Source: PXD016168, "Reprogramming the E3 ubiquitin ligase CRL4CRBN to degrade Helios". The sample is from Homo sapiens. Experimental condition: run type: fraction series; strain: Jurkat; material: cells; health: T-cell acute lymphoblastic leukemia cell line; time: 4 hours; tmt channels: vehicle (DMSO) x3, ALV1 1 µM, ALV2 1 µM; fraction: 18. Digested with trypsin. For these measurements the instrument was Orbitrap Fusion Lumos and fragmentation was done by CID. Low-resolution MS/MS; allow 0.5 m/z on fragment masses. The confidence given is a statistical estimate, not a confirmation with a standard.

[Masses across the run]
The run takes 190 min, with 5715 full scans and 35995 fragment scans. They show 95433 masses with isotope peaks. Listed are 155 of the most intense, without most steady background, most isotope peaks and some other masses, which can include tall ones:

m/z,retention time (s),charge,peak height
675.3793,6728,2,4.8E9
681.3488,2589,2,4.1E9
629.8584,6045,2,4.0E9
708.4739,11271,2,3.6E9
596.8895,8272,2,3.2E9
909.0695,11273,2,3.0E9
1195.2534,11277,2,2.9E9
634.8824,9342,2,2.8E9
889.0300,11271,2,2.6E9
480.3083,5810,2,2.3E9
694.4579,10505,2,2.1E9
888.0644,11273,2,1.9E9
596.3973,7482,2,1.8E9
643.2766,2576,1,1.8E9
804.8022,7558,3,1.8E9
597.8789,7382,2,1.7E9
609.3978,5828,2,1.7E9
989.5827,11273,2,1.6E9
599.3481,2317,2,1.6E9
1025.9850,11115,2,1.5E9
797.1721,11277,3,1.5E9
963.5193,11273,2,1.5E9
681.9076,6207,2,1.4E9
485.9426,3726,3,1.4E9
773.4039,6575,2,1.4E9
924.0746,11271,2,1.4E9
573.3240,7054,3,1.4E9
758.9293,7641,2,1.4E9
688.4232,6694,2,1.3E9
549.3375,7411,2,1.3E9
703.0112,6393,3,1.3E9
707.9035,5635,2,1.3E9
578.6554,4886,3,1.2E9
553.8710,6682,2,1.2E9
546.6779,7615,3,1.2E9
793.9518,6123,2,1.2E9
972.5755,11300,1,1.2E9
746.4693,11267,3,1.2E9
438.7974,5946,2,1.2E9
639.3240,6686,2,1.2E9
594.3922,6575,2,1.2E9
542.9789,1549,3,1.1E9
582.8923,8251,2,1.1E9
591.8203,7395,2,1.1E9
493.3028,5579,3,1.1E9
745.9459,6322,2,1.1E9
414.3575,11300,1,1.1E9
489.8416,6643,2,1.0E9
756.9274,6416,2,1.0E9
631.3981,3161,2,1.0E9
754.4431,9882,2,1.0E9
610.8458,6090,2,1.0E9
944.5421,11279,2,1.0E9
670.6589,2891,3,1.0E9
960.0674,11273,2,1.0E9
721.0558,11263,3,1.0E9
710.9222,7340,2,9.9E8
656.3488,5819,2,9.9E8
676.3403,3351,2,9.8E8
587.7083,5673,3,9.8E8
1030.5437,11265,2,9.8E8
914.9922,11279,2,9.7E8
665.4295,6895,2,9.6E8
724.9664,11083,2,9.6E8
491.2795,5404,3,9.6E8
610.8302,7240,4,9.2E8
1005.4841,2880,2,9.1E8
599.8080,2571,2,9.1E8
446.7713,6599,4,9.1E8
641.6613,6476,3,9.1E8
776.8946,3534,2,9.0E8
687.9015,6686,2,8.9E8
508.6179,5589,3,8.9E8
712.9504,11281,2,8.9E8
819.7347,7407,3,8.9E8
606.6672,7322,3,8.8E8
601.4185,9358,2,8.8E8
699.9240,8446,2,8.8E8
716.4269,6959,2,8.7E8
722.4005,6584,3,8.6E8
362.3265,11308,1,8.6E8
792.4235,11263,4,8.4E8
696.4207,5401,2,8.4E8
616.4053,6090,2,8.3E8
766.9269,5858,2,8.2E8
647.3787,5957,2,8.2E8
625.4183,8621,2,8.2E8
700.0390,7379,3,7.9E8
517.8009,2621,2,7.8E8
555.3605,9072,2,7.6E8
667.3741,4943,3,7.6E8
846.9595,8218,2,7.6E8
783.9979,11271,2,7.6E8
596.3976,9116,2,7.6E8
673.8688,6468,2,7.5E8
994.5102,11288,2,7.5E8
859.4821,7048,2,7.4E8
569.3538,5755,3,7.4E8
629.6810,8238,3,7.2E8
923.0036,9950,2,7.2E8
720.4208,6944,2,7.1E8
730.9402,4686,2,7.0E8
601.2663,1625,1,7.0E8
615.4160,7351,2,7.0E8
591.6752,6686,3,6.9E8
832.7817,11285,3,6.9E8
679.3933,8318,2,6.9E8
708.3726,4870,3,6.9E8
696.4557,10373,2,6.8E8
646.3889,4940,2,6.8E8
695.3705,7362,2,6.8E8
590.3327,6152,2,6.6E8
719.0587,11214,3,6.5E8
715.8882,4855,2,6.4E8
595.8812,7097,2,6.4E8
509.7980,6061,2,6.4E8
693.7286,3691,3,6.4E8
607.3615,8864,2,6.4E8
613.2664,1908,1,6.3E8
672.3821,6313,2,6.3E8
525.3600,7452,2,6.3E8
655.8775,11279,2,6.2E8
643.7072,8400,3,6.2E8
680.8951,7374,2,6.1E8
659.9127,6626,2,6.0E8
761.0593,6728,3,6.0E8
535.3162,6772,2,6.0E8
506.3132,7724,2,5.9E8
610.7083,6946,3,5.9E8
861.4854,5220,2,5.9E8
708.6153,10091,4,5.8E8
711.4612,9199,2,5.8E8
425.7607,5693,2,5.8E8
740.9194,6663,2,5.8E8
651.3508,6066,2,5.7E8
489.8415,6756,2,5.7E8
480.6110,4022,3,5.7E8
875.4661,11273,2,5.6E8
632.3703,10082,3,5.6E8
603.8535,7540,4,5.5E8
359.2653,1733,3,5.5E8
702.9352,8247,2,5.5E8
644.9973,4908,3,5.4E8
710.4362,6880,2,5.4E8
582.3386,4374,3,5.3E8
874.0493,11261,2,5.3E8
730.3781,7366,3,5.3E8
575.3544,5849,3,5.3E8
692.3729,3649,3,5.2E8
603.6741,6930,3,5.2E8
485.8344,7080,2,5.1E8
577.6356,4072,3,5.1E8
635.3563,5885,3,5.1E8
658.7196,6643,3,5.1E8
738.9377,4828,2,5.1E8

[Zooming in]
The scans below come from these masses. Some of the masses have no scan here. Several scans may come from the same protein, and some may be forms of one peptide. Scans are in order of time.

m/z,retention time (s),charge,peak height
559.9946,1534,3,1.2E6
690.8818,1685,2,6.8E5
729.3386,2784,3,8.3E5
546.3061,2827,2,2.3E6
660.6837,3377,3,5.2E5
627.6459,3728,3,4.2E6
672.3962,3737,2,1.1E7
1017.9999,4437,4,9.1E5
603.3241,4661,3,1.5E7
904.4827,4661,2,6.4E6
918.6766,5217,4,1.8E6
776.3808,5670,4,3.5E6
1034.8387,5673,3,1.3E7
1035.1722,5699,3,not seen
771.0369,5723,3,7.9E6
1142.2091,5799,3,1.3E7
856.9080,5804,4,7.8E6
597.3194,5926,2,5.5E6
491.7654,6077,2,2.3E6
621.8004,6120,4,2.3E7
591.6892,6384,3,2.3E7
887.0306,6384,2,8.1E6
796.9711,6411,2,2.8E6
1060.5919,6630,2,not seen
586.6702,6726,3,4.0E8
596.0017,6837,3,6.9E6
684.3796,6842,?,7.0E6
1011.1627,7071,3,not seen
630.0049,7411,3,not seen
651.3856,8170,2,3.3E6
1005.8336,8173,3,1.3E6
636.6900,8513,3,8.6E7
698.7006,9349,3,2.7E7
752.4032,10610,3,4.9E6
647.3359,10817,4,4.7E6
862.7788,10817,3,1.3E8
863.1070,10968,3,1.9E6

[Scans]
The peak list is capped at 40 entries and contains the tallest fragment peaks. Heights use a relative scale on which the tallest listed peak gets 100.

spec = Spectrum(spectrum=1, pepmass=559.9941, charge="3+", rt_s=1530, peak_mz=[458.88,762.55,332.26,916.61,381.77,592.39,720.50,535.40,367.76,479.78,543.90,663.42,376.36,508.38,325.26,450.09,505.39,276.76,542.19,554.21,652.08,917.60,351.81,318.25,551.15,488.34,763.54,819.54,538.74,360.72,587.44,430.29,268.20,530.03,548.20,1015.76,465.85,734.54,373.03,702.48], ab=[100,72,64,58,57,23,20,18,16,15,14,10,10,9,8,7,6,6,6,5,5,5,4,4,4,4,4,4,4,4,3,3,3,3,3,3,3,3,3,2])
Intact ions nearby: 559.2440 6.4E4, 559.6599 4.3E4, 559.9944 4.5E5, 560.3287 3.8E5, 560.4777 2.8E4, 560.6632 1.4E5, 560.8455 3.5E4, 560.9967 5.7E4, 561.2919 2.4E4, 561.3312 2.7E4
Peak annotations:
y1 +K[+229.1629]	376.36
y2 +E	505.39
y3 +S	592.39
y4 +Q	720.50
y5 +V	819.54
y6 +P	916.61
y6(2+)	458.88
y7 +V	1015.76
y7(2+)	508.38
b3 +[+229.1629]-APH	535.40
b3(2+)	268.20
b4 +Q	663.42
b4(2+)	332.26
b5 +V	762.55
b5(2+)	381.77
b6(2+) +P	430.29
b7(2+) +V	479.78
b8(2+) +Q	543.90
b9(2+) +S	587.44
b10(2+) +E	652.08
y2-17	488.34
y4-18	702.48
b5 M+1	763.54
y6 M+1	917.60
Top candidate: [+229.1629]-APHQVPVQSEK[+229.1629] - 0.99
Protein: Pre-mRNA cleavage complex 2 protein Pcf11 (PCF11, O94913)

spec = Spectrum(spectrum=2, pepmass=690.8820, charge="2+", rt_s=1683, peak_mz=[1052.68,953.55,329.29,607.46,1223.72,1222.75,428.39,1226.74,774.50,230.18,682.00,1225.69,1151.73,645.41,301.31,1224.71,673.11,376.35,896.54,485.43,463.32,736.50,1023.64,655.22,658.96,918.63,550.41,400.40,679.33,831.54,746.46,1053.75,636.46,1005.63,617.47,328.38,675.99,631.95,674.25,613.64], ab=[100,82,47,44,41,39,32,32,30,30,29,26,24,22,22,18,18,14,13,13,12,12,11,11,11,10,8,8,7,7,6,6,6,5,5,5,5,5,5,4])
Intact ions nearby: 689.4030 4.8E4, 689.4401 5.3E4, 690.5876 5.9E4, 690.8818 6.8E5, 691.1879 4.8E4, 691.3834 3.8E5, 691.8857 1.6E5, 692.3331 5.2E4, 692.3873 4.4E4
Peak annotations:
y1 +K[+229.1629]	376.35
y2 +S	463.32
y3 +S	550.41
y4 +G	607.46
y5 +E	736.50
y6 +C[+57.0215]	896.54
y7 +G	953.55
y8 +V	1052.68
b1 +[+229.1629]-V	329.29
b2 +V	428.39
b3 +G	485.43
b4 +C[+57.0215]	645.41
b5 +E	774.50
b6 +G	831.54
b7 +S	918.63
b8 +S	1005.63
a1	301.31
a2	400.40
a4	617.47
a5	746.46
prec-18(2+)	682.00
y8 M+1	1053.75
Top candidate: [+229.1629]-VVGC[+57.0215]EGSSK[+229.1629] - 0.99
Protein: Intermembrane lipid transfer protein VPS13C (VPS13C, Q709C8)

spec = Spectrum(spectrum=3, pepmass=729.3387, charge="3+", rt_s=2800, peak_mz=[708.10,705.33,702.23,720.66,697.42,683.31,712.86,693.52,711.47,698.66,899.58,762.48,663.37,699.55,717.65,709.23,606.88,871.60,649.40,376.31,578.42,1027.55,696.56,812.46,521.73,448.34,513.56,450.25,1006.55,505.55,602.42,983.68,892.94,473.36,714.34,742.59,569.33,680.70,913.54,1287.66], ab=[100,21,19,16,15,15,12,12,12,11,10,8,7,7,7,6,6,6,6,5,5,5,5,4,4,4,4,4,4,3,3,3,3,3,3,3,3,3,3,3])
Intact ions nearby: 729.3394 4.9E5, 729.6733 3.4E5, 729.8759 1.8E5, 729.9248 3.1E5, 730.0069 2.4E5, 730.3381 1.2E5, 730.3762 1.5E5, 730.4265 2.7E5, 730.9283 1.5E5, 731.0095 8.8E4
Peak annotations:
y4	473.36
y5 +E	602.42
y6 +C[+57.0215]	762.48
y7 +H	899.58
y7(2+)	450.25
y8 +Q	1027.55
b5	812.46
b6 +T	913.54
b9 +M[+15.9949]VQ	1287.66
b10(2+) +H	712.86
b13(2+) +C[+57.0215]EA	892.94
b15(2+) +LN	1006.55
Top candidate: [+229.1629]-STYC[+57.0215]ATM[+15.9949]VQHC[+57.0215]EALNR - 0.90
Protein: GPN-loop GTPase 3 (GPN3, Q9UHW5)

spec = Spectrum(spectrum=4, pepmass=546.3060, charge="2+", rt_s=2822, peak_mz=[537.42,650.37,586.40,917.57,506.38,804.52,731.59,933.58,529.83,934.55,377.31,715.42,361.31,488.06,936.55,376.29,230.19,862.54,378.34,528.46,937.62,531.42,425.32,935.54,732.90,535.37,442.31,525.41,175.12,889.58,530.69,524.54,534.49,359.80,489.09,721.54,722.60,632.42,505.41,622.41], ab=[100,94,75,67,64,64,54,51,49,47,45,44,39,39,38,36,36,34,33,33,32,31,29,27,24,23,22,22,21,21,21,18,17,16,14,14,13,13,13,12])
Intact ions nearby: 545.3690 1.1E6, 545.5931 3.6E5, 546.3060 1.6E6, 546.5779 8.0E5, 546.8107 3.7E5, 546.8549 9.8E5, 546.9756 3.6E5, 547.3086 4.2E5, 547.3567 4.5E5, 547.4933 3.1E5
Peak annotations:
y1 +R	175.12
y4 +PGL	442.31
y6 +GS	586.40
y7 +E	715.42
b1 +[+229.1629]-F	377.31
b2 +E	506.38
b4 +GS	650.37
b6 +PG	804.52
b7 +L	917.57
y4-17	425.32
b4-18	632.42
a3	535.37
a4	622.41
a7	889.58
prec-18(2+)	537.42
Top candidate: [+229.1629]-FEGSPGLR - 0.98
Protein: Pre-mRNA cleavage complex 2 protein Pcf11 (PCF11, O94913)

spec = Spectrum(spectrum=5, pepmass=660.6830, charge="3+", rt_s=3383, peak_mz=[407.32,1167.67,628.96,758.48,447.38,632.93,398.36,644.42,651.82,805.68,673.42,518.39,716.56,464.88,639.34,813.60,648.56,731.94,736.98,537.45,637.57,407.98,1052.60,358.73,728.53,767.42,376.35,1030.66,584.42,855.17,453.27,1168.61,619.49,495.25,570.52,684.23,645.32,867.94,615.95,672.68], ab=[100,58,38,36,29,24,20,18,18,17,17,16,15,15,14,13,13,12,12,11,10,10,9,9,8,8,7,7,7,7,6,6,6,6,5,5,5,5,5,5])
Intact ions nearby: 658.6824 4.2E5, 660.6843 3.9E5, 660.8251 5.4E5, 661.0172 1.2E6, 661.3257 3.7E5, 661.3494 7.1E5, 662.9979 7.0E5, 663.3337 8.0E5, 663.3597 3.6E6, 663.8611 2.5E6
Peak annotations:
y2 +K[+229.1629]A	447.38
y3 +A	518.39
y4 +T	619.49
y5 +P	716.56
y5(2+)	358.73
y6 +P	813.60
y6(2+)	407.32
y7(2+) +D	464.88
b5	673.42
b8 +SYE	1052.60
b9 +D	1167.67
b9(2+)	584.42
b10(2+) +P	632.93
b12(2+) +PT	731.94
b13(2+) +A	767.42
b7-18(2+)	453.27
b13-18(2+)	758.48
b9 M+1	1168.61
Top candidate: [+229.1629]-GDATVSYEDPPTAK[+229.1629]A - 0.99
Protein: RNA-binding protein EWS (EWSR1, Q01844)

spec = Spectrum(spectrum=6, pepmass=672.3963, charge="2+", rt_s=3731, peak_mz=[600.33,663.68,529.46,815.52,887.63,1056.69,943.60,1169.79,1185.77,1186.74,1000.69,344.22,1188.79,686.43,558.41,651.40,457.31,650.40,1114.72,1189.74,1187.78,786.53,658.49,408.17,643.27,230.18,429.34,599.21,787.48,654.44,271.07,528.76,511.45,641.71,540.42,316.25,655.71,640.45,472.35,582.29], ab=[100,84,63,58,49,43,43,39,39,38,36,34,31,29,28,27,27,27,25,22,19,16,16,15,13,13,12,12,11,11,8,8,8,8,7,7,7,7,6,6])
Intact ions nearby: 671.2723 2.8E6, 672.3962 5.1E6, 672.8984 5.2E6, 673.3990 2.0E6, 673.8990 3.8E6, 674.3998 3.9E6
Peak annotations:
y4	529.46
y5 +E	658.49
y6 +Q	786.53
y7 +T	887.63
y8 +L	1000.69
b1 +[+229.1629]-N	344.22
b2 +L	457.31
b3 +T	558.41
b4 +Q	686.43
b5 +E	815.52
b6 +Q	943.60
b7 +L	1056.69
b8 +I	1169.79
y4-18	511.45
y5-18	640.45
b3-18	540.42
a1	316.25
a2	429.34
prec-18(2+)	663.68
Top candidate: [+229.1629]-NLTQEQLIR - 0.99
Protein: Pre-mRNA cleavage complex 2 protein Pcf11 (PCF11, O94913)

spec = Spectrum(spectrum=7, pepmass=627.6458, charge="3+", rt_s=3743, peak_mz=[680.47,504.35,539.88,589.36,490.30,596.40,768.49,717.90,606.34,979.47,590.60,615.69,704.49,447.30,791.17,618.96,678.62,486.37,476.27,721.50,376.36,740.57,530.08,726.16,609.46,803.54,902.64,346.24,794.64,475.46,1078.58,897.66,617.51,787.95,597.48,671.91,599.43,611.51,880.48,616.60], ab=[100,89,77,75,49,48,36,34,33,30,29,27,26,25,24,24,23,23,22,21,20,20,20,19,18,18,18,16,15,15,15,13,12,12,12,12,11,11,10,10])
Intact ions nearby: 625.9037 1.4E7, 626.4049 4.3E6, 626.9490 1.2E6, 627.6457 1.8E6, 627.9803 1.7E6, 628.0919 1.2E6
Peak annotations:
y3 +GNR	346.24
y4 +T	447.30
y5 +G	504.35
y6 +L	617.51
y7 +S	704.49
y8 +V	803.54
y9 +V	902.64
y11(2+) +GV	530.08
b6	880.48
b7 +V	979.47
b7(2+)	490.30
b8 +V	1078.58
b8(2+)	539.88
b9(2+) +V	589.36
b12(2+) +SLG	717.90
b13(2+) +T	768.49
y5-18	486.37
y6-18	599.43
b11-18(2+)	680.47
b14-18(2+)	787.95
Top candidate: [+229.1629]-DSEDM[+15.9949]GVVVSLGTGNR - 0.99
Protein: Double-stranded RNA-specific adenosine deaminase (ADAR, P55265)

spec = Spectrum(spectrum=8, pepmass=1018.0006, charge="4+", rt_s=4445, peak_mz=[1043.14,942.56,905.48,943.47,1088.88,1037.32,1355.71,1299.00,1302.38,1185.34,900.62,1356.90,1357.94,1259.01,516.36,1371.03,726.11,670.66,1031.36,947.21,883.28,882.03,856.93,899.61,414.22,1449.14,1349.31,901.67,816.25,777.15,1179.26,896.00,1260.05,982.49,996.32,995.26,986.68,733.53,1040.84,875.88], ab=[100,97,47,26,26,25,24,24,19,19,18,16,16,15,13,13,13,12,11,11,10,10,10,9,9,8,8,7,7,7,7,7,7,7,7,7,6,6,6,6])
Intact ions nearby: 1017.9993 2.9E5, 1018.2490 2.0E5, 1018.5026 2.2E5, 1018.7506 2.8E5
Peak annotations:
y4	516.36
y8	942.56
y12	1355.71
y18(2+)	947.21
y24(2+)	1259.01
y25(2+) +S	1302.38
y26(2+) +H	1371.03
b7	900.62
b11(2+)	733.53
b12(2+) +S	777.15
b16(2+)	982.49
b17(2+) +P	1031.36
b18(2+) +D	1088.88
b18(3+)	726.11
b24(3+)	905.48
b28(3+)	1043.14
b35(3+)	1299.00
b7 M+1	901.67
y8 M+1	943.47
y12 M+1	1356.90
Top candidate: [+229.1629]-IAVSTQAWNQHSGVVRPDGHSQGAPNSDPSLEPEDR with an M+1 precursor - 0.90
Protein: Double-stranded RNA-specific adenosine deaminase (ADAR, P55265)

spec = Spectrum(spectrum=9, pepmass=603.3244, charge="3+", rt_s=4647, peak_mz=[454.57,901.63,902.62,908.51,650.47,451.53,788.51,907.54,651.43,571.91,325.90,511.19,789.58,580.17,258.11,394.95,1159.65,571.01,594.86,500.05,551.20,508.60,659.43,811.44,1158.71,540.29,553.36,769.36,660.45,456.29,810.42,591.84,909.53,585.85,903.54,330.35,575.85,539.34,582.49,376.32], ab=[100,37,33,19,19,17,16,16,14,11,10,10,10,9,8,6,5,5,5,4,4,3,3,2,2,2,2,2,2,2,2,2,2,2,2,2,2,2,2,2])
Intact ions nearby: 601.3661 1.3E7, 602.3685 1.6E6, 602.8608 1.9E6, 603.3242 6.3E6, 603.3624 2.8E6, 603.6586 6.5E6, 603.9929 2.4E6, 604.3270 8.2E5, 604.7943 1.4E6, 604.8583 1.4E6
Peak annotations:
y5	553.36
y6 +P	650.47
y6(2+)	325.90
y7 +C[+57.0215]	810.42
y8 +P	907.54
y8(2+)	454.57
y9(2+) +L	511.19
b4	659.43
b5 +E	788.51
b5(2+)	394.95
b6 +L	901.63
b6(2+)	451.53
b7(2+) +P	500.05
b8 +C[+57.0215]	1158.71
b8(2+)	580.17
b8-18(2+)	571.01
b5 M+1	789.58
Top candidate: [+229.1629]-TQTVELPC[+57.0215]PPPSPR - 0.99
Protein: Kelch domain-containing protein 4 (KLHDC4, Q8TBB5)

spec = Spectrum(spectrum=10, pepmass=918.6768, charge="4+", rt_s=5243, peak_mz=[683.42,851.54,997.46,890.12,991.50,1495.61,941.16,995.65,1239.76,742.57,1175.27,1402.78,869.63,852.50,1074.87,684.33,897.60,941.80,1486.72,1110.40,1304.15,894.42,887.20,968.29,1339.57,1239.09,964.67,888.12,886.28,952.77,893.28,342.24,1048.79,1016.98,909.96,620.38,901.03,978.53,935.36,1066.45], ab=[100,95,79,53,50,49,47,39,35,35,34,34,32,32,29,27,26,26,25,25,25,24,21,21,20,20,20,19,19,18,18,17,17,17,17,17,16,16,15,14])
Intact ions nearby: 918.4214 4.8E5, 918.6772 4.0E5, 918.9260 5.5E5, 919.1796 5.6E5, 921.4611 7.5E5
Peak annotations: -
Top candidate: unassigned

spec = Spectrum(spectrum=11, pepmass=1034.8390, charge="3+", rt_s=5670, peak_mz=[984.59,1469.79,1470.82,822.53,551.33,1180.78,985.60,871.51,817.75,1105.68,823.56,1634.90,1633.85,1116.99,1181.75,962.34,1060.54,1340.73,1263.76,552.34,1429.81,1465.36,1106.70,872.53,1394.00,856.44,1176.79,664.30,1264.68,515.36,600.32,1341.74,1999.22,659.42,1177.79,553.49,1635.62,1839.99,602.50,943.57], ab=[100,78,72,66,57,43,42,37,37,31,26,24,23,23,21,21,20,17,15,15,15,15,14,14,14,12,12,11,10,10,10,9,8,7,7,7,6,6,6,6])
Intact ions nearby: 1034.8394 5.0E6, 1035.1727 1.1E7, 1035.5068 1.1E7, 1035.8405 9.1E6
Peak annotations:
y5	551.33
y6 +L	664.30
y8 +SA	822.53
y11 +APD	1105.68
y12 +A	1176.79
y13 +S	1263.76
y17	1633.85
y17(2+)	817.75
y19(2+) +C[+57.0215]E	962.34
y22(2+) +LPV	1116.99
b3 +[+229.1629]-EGV	515.36
b4 +S	602.50
b5 +G	659.42
b7 +PD	871.51
b8 +L	984.59
b10 +PV	1180.78
b11 +C[+57.0215]	1340.73
b12 +E	1469.79
b16	1839.99
b26(2+)	1394.00
y5 M+1	552.34
y8 M+1	823.56
b7 M+1	872.53
b8 M+1	985.60
y11 M+1	1106.70
y12 M+1	1177.79
b10 M+1	1181.75
y13 M+1	1264.68
b11 M+1	1341.74
b12 M+1	1470.82
y17 M+1	1634.90
Top candidate: [+229.1629]-EGVSGPDLPVC[+57.0215]EPSGESAAPDSALPHAAR - 0.99
Protein: E3 ubiquitin-protein ligase makorin-3 (MKRN3, Q13064)

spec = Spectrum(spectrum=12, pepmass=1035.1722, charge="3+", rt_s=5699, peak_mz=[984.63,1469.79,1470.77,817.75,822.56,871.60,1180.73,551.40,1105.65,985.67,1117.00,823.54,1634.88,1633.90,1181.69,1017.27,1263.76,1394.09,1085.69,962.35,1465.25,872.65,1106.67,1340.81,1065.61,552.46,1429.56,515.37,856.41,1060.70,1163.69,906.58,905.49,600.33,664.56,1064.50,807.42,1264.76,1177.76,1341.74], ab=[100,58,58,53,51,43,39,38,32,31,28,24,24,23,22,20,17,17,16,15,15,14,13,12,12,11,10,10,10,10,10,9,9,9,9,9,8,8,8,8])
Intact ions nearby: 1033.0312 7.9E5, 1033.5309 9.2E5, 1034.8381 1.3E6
Peak annotations:
y5	551.40
y6 +L	664.56
y8 +SA	822.56
y11 +APD	1105.65
y13 +SA	1263.76
y17	1633.90
y17(2+)	817.75
y19(2+) +C[+57.0215]E	962.35
y22(2+) +LPV	1117.00
b3 +[+229.1629]-EGV	515.37
b7	871.60
b8 +L	984.63
b10 +PV	1180.73
b11 +C[+57.0215]	1340.81
b12 +E	1469.79
b15(2+) +PSG	856.41
b26(2+)	1394.09
b27(2+) +A	1429.56
y5 M+1	552.46
y8 M+1	823.54
b7 M+1	872.65
b8 M+1	985.67
y11 M+1	1106.67
b10 M+1	1181.69
y13 M+1	1264.76
b11 M+1	1341.74
b12 M+1	1470.77
y17 M+1	1634.88
Top candidate: [+229.1629]-EGVSGPDLPVC[+57.0215]EPSGESAAPDSALPHAAR with an M+1 precursor - 0.90
Protein: E3 ubiquitin-protein ligase makorin-3 (MKRN3, Q13064)

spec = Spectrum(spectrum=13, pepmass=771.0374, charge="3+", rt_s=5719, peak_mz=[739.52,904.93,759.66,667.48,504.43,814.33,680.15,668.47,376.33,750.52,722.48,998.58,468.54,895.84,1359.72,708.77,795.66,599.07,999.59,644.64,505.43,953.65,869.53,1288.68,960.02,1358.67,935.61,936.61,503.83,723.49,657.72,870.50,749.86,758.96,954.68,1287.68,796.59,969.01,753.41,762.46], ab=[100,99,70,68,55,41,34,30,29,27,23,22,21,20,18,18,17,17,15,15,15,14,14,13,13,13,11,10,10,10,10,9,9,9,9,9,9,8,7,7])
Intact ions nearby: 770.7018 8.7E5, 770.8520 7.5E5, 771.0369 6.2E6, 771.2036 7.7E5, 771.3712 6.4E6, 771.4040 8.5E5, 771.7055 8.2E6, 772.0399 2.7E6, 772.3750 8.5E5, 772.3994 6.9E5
Peak annotations:
y1 +K[+229.1629]	376.33
y2 +Q	504.43
y3 +Y	667.48
y6 +GTQ	953.65
y9(2+) +C[+57.0215]EA	657.72
b4	722.48
b5 +F	869.53
b6 +E	998.58
b8 +C[+57.0215]E	1287.68
b8(2+)	644.64
b9 +A	1358.67
b9(2+)	680.15
b10(2+) +G	708.77
b11(2+) +T	758.96
y6-18	935.61
y7-18(2+)	503.83
b11-18(2+)	749.86
y11(2+) or y4	795.66
y2 M+1	505.43
y3 M+1	668.47
b4 M+1	723.49
b5 M+1	870.50
y6 M+1	954.68
b6 M+1	999.59
Top candidate: [+229.1629]-DDYVFEC[+57.0215]EAGTQYQK[+229.1629] - 0.99
Protein: Transcription factor SPT20 homolog (SUPT20H, Q8NEM7)

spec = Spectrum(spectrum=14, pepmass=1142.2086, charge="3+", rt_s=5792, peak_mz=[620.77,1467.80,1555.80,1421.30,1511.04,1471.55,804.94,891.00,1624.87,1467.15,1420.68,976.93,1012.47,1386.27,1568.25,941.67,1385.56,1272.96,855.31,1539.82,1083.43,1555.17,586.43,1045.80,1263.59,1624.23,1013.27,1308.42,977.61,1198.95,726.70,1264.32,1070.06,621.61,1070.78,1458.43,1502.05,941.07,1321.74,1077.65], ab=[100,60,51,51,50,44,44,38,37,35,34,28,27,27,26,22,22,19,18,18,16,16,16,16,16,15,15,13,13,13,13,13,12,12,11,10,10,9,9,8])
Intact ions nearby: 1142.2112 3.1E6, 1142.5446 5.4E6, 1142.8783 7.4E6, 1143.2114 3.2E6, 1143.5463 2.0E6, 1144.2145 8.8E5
Peak annotations:
y28(2+)	1555.17
b4	586.43
b8(2+)	620.77
b10(2+) +PD	726.70
b12(2+) +GV	804.94
b13(2+) +T	855.31
b14(2+) +A	891.00
b15(2+) +T	941.07
b16(2+) +A	976.93
b17(2+) +A	1012.47
b18(2+) +D	1070.06
b20(2+) +EE	1198.95
b24(2+)	1467.15
b28(2+)	1624.23
Top candidate: [+229.1629]-SPATPQAK[+229.1629]PDGVTATAADEEEDEYSGGLC[+57.0215] - 0.99
Protein: Gamma-soluble NSF attachment protein (NAPG, Q99747)

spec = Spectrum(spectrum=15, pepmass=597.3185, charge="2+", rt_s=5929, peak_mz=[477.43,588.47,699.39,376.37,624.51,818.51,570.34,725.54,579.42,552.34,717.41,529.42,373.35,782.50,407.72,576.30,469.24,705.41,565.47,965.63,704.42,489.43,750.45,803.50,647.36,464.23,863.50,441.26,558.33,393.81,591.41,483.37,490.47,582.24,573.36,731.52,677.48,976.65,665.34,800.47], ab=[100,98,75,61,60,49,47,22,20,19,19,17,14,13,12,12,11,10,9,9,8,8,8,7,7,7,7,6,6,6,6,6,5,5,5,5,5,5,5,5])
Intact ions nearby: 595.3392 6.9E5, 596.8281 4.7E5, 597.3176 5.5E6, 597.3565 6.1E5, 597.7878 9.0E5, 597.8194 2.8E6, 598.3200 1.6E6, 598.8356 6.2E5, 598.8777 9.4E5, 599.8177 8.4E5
Peak annotations:
y1 +K[+229.1629]	376.37
y2 +L	489.43
y4 +EV	717.41
b4	477.43
b6 +EV	705.41
b7 +L	818.51
y3-18	570.34
b7-18	800.47
Top candidate: [+42.0106]-M[+15.9949]ASEEVLK[+229.1629] - 0.30
Protein: Nuclear pore complex protein Nup50 (NUP50, Q9UKX7), if the peptide is right

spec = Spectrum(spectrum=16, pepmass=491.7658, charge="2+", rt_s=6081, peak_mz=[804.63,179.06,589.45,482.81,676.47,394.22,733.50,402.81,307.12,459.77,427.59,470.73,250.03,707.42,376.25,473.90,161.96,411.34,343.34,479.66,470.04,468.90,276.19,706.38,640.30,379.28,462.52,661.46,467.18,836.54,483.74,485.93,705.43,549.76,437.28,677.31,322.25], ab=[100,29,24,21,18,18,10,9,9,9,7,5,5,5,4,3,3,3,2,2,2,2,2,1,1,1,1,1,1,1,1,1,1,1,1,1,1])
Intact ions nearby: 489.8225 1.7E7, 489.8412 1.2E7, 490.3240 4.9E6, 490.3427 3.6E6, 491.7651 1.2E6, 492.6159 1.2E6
Peak annotations:
y1 +C[+57.0215]	179.06
y2 +A	250.03
y3 +G	307.12
y4 +S	394.22
b1 +[+229.1629]-L	343.34
b3 +FV	589.45
b4 +S	676.47
b5 +G	733.50
b6 +A	804.63
y4-18	376.25
prec-18(2+)	482.81
b4 M+1	677.31
Top candidate: [+229.1629]-LFVSGAC[+57.0215] - 0.99
Protein: Guanine nucleotide-binding protein G(I)/G(S)/G(T) subunit beta-1 (GNB1, P62873)

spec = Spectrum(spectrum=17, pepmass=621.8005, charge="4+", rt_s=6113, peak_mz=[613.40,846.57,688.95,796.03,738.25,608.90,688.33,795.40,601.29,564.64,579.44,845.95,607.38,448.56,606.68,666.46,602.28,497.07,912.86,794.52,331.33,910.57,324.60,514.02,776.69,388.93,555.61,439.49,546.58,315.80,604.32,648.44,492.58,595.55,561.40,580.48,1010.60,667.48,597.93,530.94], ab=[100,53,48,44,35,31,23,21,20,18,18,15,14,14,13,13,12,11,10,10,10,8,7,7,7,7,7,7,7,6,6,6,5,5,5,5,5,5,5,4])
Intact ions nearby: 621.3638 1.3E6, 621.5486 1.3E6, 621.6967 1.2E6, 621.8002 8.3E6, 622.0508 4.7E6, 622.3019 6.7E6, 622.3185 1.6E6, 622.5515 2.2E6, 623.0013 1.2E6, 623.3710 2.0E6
Peak annotations:
y4(2+)	331.33
y5(2+) +D	388.93
y7(2+) +HL	514.02
y9(2+) +AD	606.68
y10(2+) +Y	688.33
y11(2+) +V	738.25
y11(3+)	492.58
y12(2+) +D	795.40
y12(3+)	530.94
y13(3+) +T	564.64
b3 +[+229.1629]-FTT	579.44
b4 +S	666.46
b5 +Q	794.52
b6(2+) +T	448.56
b7 +D	1010.60
b14(2+)	912.86
y9-18(2+)	597.93
b3-18	561.40
b4-18	648.44
y13(2+) or b13-18(2+)	845.95
b3 M+1	580.48
b4 M+1	667.48
Top candidate: [+229.1629]-FTTSQTDVYADHLDWHYR - 0.99
Protein: Pre-mRNA cleavage complex 2 protein Pcf11 (PCF11, O94913)

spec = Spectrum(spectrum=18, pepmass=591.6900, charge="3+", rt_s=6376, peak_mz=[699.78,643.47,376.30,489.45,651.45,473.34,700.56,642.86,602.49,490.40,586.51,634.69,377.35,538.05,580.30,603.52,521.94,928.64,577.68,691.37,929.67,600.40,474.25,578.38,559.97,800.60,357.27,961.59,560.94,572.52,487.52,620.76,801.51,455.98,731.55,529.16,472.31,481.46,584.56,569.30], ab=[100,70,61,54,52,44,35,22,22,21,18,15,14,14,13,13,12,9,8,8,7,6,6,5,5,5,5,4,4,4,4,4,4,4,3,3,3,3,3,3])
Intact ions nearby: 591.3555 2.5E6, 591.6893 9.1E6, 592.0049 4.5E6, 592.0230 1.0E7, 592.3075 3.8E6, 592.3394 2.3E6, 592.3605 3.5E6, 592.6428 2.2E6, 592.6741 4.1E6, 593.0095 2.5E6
Peak annotations:
y1 +K[+229.1629]	376.30
y2 +L	489.45
y3 +L	602.49
y4 +E	731.55
y7(2+) +TQN	538.05
b3 +[+229.1629]-QEL	600.40
b5 +VT	800.60
b6 +Q	928.64
b7(2+) +N	521.94
b8(2+) +E	586.51
b9(2+) +L	642.86
b10(2+) +L	699.78
y3-18	584.56
b6-18(2+)	455.98
y1 M+1	377.35
y2 M+1	490.40
b6 M+1	929.67
Top candidate: [+229.1629]-QELVTQNELLK[+229.1629] - 0.99
Protein: TNFAIP3-interacting protein 1 (TNIP1, Q15025)

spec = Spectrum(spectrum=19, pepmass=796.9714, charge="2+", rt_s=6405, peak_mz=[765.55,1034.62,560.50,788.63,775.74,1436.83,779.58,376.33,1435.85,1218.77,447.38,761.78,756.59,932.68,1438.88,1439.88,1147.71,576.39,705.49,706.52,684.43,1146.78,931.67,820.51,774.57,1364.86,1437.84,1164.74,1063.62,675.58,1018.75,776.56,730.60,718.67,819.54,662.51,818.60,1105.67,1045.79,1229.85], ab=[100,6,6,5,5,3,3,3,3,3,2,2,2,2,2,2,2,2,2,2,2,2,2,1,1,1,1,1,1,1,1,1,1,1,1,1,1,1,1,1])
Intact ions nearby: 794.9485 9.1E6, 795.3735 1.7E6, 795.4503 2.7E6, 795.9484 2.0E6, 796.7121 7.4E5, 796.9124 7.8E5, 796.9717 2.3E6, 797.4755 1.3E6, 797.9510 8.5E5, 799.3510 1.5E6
Peak annotations:
y1 +K[+229.1629]	376.33
y2 +A	447.38
y3 +E	576.39
y4 +E	705.49
Top candidate: [+229.1629]-AM[+15.9949]TILLEEAK[+229.1629] - 0.90
Protein: Double-stranded RNA-specific adenosine deaminase (ADAR, P55265)

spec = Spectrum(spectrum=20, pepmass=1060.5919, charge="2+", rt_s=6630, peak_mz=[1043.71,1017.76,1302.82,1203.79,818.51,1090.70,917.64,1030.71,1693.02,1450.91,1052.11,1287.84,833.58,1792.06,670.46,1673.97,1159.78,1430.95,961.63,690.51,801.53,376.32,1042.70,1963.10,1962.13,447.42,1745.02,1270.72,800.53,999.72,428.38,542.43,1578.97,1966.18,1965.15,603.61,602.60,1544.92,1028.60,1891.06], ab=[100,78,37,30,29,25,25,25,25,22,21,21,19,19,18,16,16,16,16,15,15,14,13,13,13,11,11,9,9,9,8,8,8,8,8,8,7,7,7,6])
Peak annotations:
y1 +K[+229.1629]	376.32
y2 +A	447.42
y4 +NE	690.51
y5 +Q	818.51
y6 +V	917.64
y7 +L	1030.71
y8 +E	1159.78
y9 +Q	1287.84
y10 +Y	1450.91
y11 +Q	1578.97
y12 +N	1693.02
y13 +V	1792.06
b2 +[+229.1629]-VV	428.38
b3 +N	542.43
b4 +Q	670.46
b5 +Y	833.58
b6 +Q	961.63
b7 +E	1090.70
b8 +L	1203.79
b8(2+)	602.60
b9 +V	1302.82
b10 +Q	1430.95
b11 +N	1544.92
b12 +E	1673.97
b13 +A	1745.02
y5-18	800.53
y5-17	801.53
y9-17	1270.72
Top candidate: [+229.1629]-VVNQYQELVQNEAK[+229.1629] - 0.99
Protein: Transcription factor SPT20 homolog (SUPT20H, Q8NEM7)

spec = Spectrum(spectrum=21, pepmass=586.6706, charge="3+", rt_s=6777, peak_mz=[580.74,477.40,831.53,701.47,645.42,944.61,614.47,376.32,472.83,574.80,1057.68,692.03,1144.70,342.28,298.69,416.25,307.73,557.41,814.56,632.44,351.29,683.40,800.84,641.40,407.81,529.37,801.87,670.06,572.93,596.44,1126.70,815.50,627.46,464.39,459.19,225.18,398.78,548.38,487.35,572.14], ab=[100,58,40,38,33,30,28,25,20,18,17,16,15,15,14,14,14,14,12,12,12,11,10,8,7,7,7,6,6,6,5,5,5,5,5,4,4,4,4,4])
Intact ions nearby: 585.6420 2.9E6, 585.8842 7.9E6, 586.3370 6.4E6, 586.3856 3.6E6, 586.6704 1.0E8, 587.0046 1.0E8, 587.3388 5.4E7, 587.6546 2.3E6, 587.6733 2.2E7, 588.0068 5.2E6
Peak annotations:
y1 +K[+229.1629]	376.32
y2 +T	477.40
y3 +H	614.47
y3(2+)	307.73
y4 +S	701.47
y4(2+)	351.29
y5 +L	814.56
y7(2+) +WL	557.41
b4	645.42
b5 +W	831.53
b5(2+)	416.25
b6 +L	944.61
b6(2+)	472.83
b7 +L	1057.68
b7(2+)	529.37
b8 +S	1144.70
b8(2+)	572.93
b9(2+) +H	641.40
b10(2+) +T	692.03
y3-18	596.44
y5-18(2+)	398.78
y7-18(2+)	548.38
b4-18	627.46
b8-18	1126.70
b9-18(2+)	632.44
prec-18(3+)	580.74
y5 M+1	815.50
Top candidate: [+229.1629]-NTAEWLLSHTK[+229.1629] - 0.99
Protein: Purine nucleoside phosphorylase (PNP, P00491)

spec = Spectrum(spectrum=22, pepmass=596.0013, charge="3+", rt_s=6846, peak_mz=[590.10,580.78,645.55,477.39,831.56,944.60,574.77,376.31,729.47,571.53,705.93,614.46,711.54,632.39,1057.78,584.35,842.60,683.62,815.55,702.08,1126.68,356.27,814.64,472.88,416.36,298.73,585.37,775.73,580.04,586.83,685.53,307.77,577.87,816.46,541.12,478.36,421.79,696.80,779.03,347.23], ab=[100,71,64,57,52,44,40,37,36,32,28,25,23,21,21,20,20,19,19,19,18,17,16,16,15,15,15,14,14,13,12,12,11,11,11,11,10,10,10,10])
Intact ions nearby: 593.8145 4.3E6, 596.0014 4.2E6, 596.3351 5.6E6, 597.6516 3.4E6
Against scan 21, the neutral mass is about 27.99 Da heavier. Shared peaks include that scan's b5(2+), b6, b6(2+), b7, y1, y2, y3 and y3(2+). Moved by the same mass, divided by the ion's charge: that scan's b8(2+) to 586.83, b10(2+) to 705.93, y4 to 729.47, y5 to 842.60, y7(2+) to 571.53.
Peak annotations:
y1 +K[+229.1629]	376.31
y2 +T	477.39
y3 +H	614.46
y3(2+)	307.77
y4 +S[+27.9949]	729.47
y5 +L	842.60
y5(2+)	421.79
y7(2+) +WL	571.53
b4	645.55
b5 +W	831.56
b5(2+)	416.36
b6 +L	944.60
b6(2+)	472.88
b7 +L	1057.78
b8(2+) +S[+27.9949]	586.83
b10(2+) +HT	705.93
y4-18	711.54
b8-18(2+)	577.87
prec-18(3+)	590.10
Top candidate: [+229.1629]-NTAEWLLS[+27.9949]HTK[+229.1629] - 0.90
Protein: Purine nucleoside phosphorylase (PNP, P00491)

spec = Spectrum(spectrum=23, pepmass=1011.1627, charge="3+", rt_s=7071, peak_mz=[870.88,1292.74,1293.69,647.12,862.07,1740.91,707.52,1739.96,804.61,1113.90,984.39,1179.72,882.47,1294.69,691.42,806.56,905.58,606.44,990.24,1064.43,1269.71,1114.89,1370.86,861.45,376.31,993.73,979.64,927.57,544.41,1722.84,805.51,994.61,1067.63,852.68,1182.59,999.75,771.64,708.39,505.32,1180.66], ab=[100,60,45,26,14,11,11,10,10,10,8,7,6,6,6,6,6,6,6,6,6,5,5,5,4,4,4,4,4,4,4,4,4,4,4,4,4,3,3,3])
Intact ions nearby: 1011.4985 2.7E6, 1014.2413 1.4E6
Peak annotations:
y1 +K[+229.1629]	376.31
y2 +E	505.32
y3 +T	606.44
y4 +T	707.52
y5 +V	806.56
y7 +NM[+15.9949]	1067.63
y8 +N[+0.9840]	1182.59
y9 +S	1269.71
y12(2+) +SNA	771.64
y14 +PT	1739.96
y14(2+)	870.88
b3 +[+229.1629]-NAE	544.41
b4 +F	691.42
b5 +L	804.61
b6 +T	905.58
b8 +C[+57.0215]N	1179.72
b9 +I	1292.74
b9(2+)	647.12
b18(2+)	1113.90
y14-17	1722.84
y14-18(2+)	861.45
y4 M+1	708.39
b5 M+1	805.51
b8 M+1	1180.66
b9 M+1	1293.69
y14 M+1	1740.91
Top candidate: [+229.1629]-NAEFLTC[+57.0215]NIPTSNASN[+0.9840]NM[+15.9949]VTTEK[+229.1629] - 0.80; or [+229.1629]-NAEFLTC[+57.0215]NIPTSNASNN[+0.9840]M[+15.9949]VTTEK[+229.1629] - 0.10; or [+229.1629]-NAEFLTC[+57.0215]NIPTSN[+0.9840]ASNNM[+15.9949]VTTEK[+229.1629] - 0.10
The peaks do not settle the modification site.
Protein: Double-stranded RNA-specific adenosine deaminase (ADAR, P55265)

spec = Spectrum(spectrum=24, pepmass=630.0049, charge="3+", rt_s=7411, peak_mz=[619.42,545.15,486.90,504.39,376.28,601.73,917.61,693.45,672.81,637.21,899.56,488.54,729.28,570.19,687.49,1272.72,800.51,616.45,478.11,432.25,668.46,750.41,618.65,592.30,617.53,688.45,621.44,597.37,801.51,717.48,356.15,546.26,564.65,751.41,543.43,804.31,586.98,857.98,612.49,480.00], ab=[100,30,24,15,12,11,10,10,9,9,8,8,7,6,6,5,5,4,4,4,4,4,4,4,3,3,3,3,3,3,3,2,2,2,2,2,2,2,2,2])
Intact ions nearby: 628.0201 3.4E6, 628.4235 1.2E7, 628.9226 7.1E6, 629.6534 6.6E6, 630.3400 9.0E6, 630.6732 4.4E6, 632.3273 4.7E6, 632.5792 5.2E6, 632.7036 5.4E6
Peak annotations:
y3 +QER	432.25
y5 +AL	616.45
y6 +A	687.49
y7 +L	800.51
b4	750.41
b8(2+)	601.73
b9 +A	1272.72
b9(2+)	637.21
b10(2+) +A	672.81
b3-17	619.42
b7(2+) or y4	545.15
y7 M+1	801.51
Top candidate: [+229.1629]-M[+15.9949]MQNPQILAALQER - 0.50; or [+229.1629]-MM[+15.9949]QNPQILAALQER - 0.35
The peaks do not settle the modification site.
Protein: Nucleosome assembly protein 1-like 1 (NAP1L1, P55209)

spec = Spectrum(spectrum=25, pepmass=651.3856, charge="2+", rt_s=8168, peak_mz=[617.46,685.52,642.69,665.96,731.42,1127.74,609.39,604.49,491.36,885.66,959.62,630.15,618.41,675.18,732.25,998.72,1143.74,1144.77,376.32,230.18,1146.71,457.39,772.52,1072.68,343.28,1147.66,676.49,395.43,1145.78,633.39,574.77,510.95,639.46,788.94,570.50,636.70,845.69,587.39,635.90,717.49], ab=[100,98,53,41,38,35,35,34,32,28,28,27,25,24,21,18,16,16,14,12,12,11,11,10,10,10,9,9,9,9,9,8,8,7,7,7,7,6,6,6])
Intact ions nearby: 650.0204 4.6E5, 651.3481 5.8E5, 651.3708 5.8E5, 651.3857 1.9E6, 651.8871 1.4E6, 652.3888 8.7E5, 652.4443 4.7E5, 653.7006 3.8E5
Peak annotations:
y5	617.46
y7 +ID	845.69
y8 +N	959.62
b1 +[+229.1629]-L	343.28
b2 +N	457.39
b3 +I	570.50
b4 +D	685.52
b5 +S	772.52
b6 +I	885.66
b7 +I	998.72
b8 +Q[+0.9840]	1127.74
prec-18(2+)	642.69
y5 M+1	618.41
Top candidate: [+229.1629]-LNIDSIIQ[+0.9840]R - 0.99
Protein: Serine/threonine-protein phosphatase PP1-gamma catalytic subunit (PPP1CC, P36873)

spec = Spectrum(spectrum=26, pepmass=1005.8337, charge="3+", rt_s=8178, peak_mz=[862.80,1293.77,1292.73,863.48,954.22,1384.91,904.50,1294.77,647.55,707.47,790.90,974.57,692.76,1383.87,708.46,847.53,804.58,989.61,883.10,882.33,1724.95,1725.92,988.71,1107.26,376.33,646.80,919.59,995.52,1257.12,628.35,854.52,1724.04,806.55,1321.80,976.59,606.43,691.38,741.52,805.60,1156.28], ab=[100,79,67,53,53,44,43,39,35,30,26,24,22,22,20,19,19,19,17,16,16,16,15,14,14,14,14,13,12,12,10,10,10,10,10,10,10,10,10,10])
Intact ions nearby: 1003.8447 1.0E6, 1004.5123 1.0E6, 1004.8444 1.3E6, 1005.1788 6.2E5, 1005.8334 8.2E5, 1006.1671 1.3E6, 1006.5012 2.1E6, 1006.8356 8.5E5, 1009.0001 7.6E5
Peak annotations:
y1 +K[+229.1629]	376.33
y3 +TE	606.43
y4 +T	707.47
y5 +V	806.55
y14	1724.04
y14(2+)	862.80
b4	691.38
b5 +L	804.58
b9	1292.73
b14(2+)	882.33
b5 M+1	805.60
Top candidate: [+229.1629]-NAEFLTC[+57.0215]NIPTSN[+0.9840]ASNNMVTTEK[+229.1629] - 0.50; or [+229.1629]-NAEFLTC[+57.0215]NIPTSNASNN[+0.9840]MVTTEK[+229.1629] - 0.15; or [+229.1629]-NAEFLTC[+57.0215]NIPTSNASN[+0.9840]NMVTTEK[+229.1629] - 0.15
The peaks do not settle the modification site.
Protein: Double-stranded RNA-specific adenosine deaminase (ADAR, P55265), if the peptide is right

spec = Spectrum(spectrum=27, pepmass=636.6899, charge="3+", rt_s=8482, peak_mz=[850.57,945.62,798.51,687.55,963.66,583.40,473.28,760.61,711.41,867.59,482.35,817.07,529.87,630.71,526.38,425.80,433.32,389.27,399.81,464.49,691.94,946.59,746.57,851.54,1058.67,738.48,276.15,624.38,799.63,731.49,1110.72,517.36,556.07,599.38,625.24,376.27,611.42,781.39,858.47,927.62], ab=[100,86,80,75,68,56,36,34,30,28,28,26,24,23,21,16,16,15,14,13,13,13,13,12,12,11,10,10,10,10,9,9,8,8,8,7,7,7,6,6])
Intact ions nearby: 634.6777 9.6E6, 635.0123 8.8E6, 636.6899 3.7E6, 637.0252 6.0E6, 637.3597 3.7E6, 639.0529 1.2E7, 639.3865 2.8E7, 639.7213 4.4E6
Peak annotations:
y2 +TR	276.15
y3 +L	389.27
y4 +H	526.38
y5 +G	583.40
y6 +Q	711.41
y7 +S	798.51
y7(2+)	399.81
y8 +F	945.62
y8(2+)	473.28
y9 +L	1058.67
y9(2+)	529.87
y10(2+) +Y	611.42
b3 +[+229.1629]-SVT	517.36
b5 +LG	687.55
b6 +Y	850.57
b6(2+)	425.80
b7 +L	963.66
b7(2+)	482.35
b8 +F	1110.72
b8(2+)	556.07
b9(2+) +S	599.38
b11(2+) +QG	691.94
b12(2+) +H	760.61
b13(2+) +L	817.07
b14(2+) +T	867.59
y7-17	781.39
y8-18	927.62
y8-18(2+)	464.49
b14-18(2+)	858.47
y7 M+1	799.63
b6 M+1	851.54
y8 M+1	946.59
Top candidate: [+229.1629]-SVTLGYLFSQGHLTR - 0.99
Protein: Double-stranded RNA-specific adenosine deaminase (ADAR, P55265)

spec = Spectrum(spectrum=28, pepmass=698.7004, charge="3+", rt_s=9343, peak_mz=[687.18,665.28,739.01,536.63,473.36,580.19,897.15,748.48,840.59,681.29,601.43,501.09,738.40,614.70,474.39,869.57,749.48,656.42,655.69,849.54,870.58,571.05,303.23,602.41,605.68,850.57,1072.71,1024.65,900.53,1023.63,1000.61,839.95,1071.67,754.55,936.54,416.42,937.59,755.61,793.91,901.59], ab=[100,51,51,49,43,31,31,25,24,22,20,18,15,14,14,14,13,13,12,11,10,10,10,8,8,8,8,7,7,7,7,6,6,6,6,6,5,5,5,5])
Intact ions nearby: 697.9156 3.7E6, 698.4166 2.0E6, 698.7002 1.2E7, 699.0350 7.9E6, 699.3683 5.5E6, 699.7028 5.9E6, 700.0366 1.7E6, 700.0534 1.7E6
Peak annotations:
y2 +QR	303.23
y3 +I	416.42
y4 +G	473.36
y5 +Q	601.43
y6 +F	748.48
y7 +T	849.54
y8 +S	936.54
y9 +S	1023.63
b6	754.55
b7 +D	869.57
b8 +M	1000.61
b9 +A	1071.67
b9(2+)	536.63
b10(2+) +S	580.19
b15(2+)	839.95
b10-18(2+)	571.05
b13-18(2+)	738.40
y4 M+1	474.39
y5 M+1	602.41
y6 M+1	749.48
y7 M+1	850.57
Top candidate: [+229.1629]-PTGGIVDMASSTFQGIQR - 0.99
Protein: Intermembrane lipid transfer protein VPS13C (VPS13C, Q709C8)

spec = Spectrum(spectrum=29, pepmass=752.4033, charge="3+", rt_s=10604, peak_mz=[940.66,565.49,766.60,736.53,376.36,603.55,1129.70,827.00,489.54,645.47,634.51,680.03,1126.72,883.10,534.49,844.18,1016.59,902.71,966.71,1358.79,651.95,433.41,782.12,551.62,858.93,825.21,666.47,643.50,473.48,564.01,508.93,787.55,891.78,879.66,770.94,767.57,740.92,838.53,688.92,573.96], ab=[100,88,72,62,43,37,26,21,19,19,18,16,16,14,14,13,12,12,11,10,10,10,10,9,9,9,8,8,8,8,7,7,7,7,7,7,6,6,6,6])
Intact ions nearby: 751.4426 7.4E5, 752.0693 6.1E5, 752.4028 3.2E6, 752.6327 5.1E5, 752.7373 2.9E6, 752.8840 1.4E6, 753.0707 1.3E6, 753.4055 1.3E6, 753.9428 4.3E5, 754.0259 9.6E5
Peak annotations:
y1 +K[+229.1629]	376.36
y2 +L	489.54
y3 +N	603.55
y4 +Y	766.60
y5 +I	879.66
y6 +S	966.71
y7 +C[+57.0215]	1126.72
y7(2+)	564.01
b6	787.55
b7 +D	902.71
b8 +N	1016.59
b8(2+)	508.93
b9 +I	1129.70
b9(2+)	565.49
b10(2+) +C[+57.0215]	645.47
b11(2+) +S	688.92
b13(2+) +IY	827.00
b15(2+) +NL	940.66
b11-18	1358.79
b11-18(2+)	680.03
b12-18(2+)	736.53
y4 M+1	767.57
Top candidate: [+229.1629]-VAC[+57.0215]GGLDNIC[+57.0215]SIYNLK[+229.1629] - 0.99
Protein: Guanine nucleotide-binding protein G(I)/G(S)/G(T) subunit beta-1 (GNB1, P62873) (or a close relative)

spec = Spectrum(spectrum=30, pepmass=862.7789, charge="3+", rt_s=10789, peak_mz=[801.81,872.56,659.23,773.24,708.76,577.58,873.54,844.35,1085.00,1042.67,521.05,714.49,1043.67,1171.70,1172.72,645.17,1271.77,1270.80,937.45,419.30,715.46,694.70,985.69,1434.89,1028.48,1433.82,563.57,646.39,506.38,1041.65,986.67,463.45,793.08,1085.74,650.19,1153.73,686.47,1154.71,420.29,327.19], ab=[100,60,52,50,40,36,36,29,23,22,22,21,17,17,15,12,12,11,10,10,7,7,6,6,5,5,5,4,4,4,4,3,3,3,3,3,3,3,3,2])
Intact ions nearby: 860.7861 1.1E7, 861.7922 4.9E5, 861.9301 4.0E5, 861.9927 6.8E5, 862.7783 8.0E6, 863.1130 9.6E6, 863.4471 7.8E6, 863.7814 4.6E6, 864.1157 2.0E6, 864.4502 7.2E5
Peak annotations:
y3 +PFR	419.30
y7	872.56
y8 +L	985.69
y9 +G	1042.67
y10 +E	1171.70
y11 +V	1270.80
y12 +Y	1433.82
y16(2+)	937.45
y18(3+) +AH	694.70
b2 +[+229.1629]-FE	506.38
b4 +AH	714.49
b6(2+) +PN	463.45
b7(2+) +D	521.05
b8 +L	1153.73
b9(2+) +Y	659.23
b10(2+) +V	708.76
b11(2+) +E	773.24
b12(2+) +G	801.81
b17(2+)	1085.00
a4	686.47
y3 M+1	420.29
b4 M+1	715.46
y7 M+1	873.54
y8 M+1	986.67
y9 M+1	1043.67
y10 M+1	1172.72
y12 M+1	1434.89
Top candidate: [+229.1629]-FEAHPNDLYVEGLPENIPFR - 0.99
Protein: General transcription factor II-I (GTF2I, P78347)

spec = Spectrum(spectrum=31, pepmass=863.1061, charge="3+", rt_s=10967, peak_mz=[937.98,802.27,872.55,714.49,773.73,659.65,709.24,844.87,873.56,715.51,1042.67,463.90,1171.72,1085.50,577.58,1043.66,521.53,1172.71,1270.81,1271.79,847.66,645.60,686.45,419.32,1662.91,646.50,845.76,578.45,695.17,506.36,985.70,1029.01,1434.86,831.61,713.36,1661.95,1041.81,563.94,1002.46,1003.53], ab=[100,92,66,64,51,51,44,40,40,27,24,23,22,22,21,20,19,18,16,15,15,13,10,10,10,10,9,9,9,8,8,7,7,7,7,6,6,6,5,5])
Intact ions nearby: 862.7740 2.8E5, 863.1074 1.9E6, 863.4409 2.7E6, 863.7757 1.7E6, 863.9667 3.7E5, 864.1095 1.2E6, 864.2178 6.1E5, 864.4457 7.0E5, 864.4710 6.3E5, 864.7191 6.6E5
Compared with scan 30, the neutral mass is about 0.98 Da heavier. The peaks in common include that scan's b17(2+), y3, y7, y8, y9, y10, y11 and y18(3+).
Peak annotations:
y3 +PFR	419.32
y5 +NI	646.50
y7 +PE	872.55
y8 +L	985.70
y9 +G	1042.67
y10 +E	1171.72
y11 +V	1270.81
y14 +DLY	1661.95
y14(2+)	831.61
y18(2+)	1041.81
y18(3+)	695.17
b2 +[+229.1629]-FE	506.36
b4 +AH	714.49
b6(2+) +PN[+0.9840]	463.90
b7(2+) +D	521.53
b9(2+) +LY	659.65
b10(2+) +V	709.24
b11(2+) +E	773.73
b12(2+) +G	802.27
b17(2+)	1085.50
a4	686.45
y10-18(2+) or b3	577.58
b4 M+1	715.51
y7 M+1	873.56
y9 M+1	1043.66
y10 M+1	1172.71
y11 M+1	1271.79
Top candidate: [+229.1629]-FEAHPN[+0.9840]DLYVEGLPENIPFR - 0.90
Protein: General transcription factor II-I (GTF2I, P78347)

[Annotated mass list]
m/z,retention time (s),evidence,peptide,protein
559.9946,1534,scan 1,[+229.1629]-APHQVPVQSEK[+229.1629],PCF11
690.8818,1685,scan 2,[+229.1629]-VVGC[+57.0215]EGSSK[+229.1629],VPS13C
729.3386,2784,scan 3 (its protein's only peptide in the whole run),[+229.1629]-STYC[+57.0215]ATM[+15.9949]VQHC[+57.0215]EALNR,GPN3 (rests on one peptide)
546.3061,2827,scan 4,[+229.1629]-FEGSPGLR,PCF11
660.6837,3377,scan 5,[+229.1629]-GDATVSYEDPPTAK[+229.1629]A,EWSR1
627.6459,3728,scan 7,[+229.1629]-DSEDM[+15.9949]GVVVSLGTGNR,ADAR
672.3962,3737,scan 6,[+229.1629]-NLTQEQLIR,PCF11
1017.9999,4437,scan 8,[+229.1629]-IAVSTQAWNQHSGVVRPDGHSQGAPNSDPSLEPEDR with an M+1 precursor,ADAR
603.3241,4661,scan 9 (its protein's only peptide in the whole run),[+229.1629]-TQTVELPC[+57.0215]PPPSPR,KLHDC4 (rests on one peptide)
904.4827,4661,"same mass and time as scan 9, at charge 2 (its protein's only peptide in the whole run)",[+229.1629]-TQTVELPC[+57.0215]PPPSPR,KLHDC4 (rests on one peptide)
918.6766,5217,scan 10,unlabelled,-
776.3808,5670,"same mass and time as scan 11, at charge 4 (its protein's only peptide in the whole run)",[+229.1629]-EGVSGPDLPVC[+57.0215]EPSGESAAPDSALPHAAR,MKRN3 (rests on one peptide)
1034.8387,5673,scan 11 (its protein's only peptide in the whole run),[+229.1629]-EGVSGPDLPVC[+57.0215]EPSGESAAPDSALPHAAR,MKRN3 (rests on one peptide)
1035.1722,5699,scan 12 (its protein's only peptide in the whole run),[+229.1629]-EGVSGPDLPVC[+57.0215]EPSGESAAPDSALPHAAR with an M+1 precursor,MKRN3 (rests on one peptide)
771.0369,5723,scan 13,[+229.1629]-DDYVFEC[+57.0215]EAGTQYQK[+229.1629],SUPT20H
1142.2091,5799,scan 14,[+229.1629]-SPATPQAK[+229.1629]PDGVTATAADEEEDEYSGGLC[+57.0215],NAPG
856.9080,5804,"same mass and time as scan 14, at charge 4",[+229.1629]-SPATPQAK[+229.1629]PDGVTATAADEEEDEYSGGLC[+57.0215],NAPG
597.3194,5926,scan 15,[+42.0106]-M[+15.9949]ASEEVLK[+229.1629] (only a guess),"NUP50, if the peptide is right"
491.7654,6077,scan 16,[+229.1629]-LFVSGAC[+57.0215],GNB1
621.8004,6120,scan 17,[+229.1629]-FTTSQTDVYADHLDWHYR,PCF11
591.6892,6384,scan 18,[+229.1629]-QELVTQNELLK[+229.1629],TNIP1
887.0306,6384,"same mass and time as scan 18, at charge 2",[+229.1629]-QELVTQNELLK[+229.1629],TNIP1
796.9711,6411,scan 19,[+229.1629]-AM[+15.9949]TILLEEAK[+229.1629],ADAR
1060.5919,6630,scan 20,[+229.1629]-VVNQYQELVQNEAK[+229.1629],SUPT20H
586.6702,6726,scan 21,[+229.1629]-NTAEWLLSHTK[+229.1629],PNP
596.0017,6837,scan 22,[+229.1629]-NTAEWLLS[+27.9949]HTK[+229.1629],PNP
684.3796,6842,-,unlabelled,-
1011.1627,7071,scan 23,[+229.1629]-NAEFLTC[+57.0215]NIPTSNASN[+0.9840]NM[+15.9949]VTTEK[+229.1629] (site uncertain),ADAR
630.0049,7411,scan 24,[+229.1629]-M[+15.9949]MQNPQILAALQER (site uncertain),NAP1L1
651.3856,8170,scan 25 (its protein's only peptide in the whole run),[+229.1629]-LNIDSIIQ[+0.9840]R,PPP1CC (rests on one peptide)
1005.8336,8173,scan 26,[+229.1629]-NAEFLTC[+57.0215]NIPTSN[+0.9840]ASNNMVTTEK[+229.1629] (only a guess),"ADAR, if the peptide is right"
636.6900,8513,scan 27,[+229.1629]-SVTLGYLFSQGHLTR,ADAR
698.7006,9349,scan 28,[+229.1629]-PTGGIVDMASSTFQGIQR,VPS13C
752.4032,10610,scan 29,[+229.1629]-VAC[+57.0215]GGLDNIC[+57.0215]SIYNLK[+229.1629],GNB1 (or a close relative)
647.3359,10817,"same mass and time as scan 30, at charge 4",[+229.1629]-FEAHPNDLYVEGLPENIPFR,GTF2I
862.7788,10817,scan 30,[+229.1629]-FEAHPNDLYVEGLPENIPFR,GTF2I
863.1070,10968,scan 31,[+229.1629]-FEAHPN[+0.9840]DLYVEGLPENIPFR,GTF2I

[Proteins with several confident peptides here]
- Scans 1, 4, 6 and 17: 4 peptides of Pre-mRNA cleavage complex 2 protein Pcf11 (PCF11, O94913). These scans cover residues 197-205, 268-278, 848-855 and 1350-1367 of its 1555 residues.
- Scans 2 and 28: 2 peptides of Intermembrane lipid transfer protein VPS13C (VPS13C, Q709C8). These scans cover residues 2922-2930 and 3566-3583 of its 3753 residues.
- Scans 7, 8, 19, 23 and 27: 5 peptides of Double-stranded RNA-specific adenosine deaminase (ADAR, P55265). These scans cover residues 197-232, 386-408, 565-574, 877-892 and 1064-1078 of its 1226 residues. Scan 26 may belong here too.
- Scans 13 and 20: 2 peptides of Transcription factor SPT20 homolog (SUPT20H, Q8NEM7). These scans cover residues 335-349 and 405-418 of its 779 residues.
- Scans 16 and 29: 2 peptides of Guanine nucleotide-binding protein G(I)/G(S)/G(T) subunit beta-1 (GNB1, P62873). These scans cover residues 112-127 and 198-204 of its 340 residues. 1 of the peptides could also come from a close relative.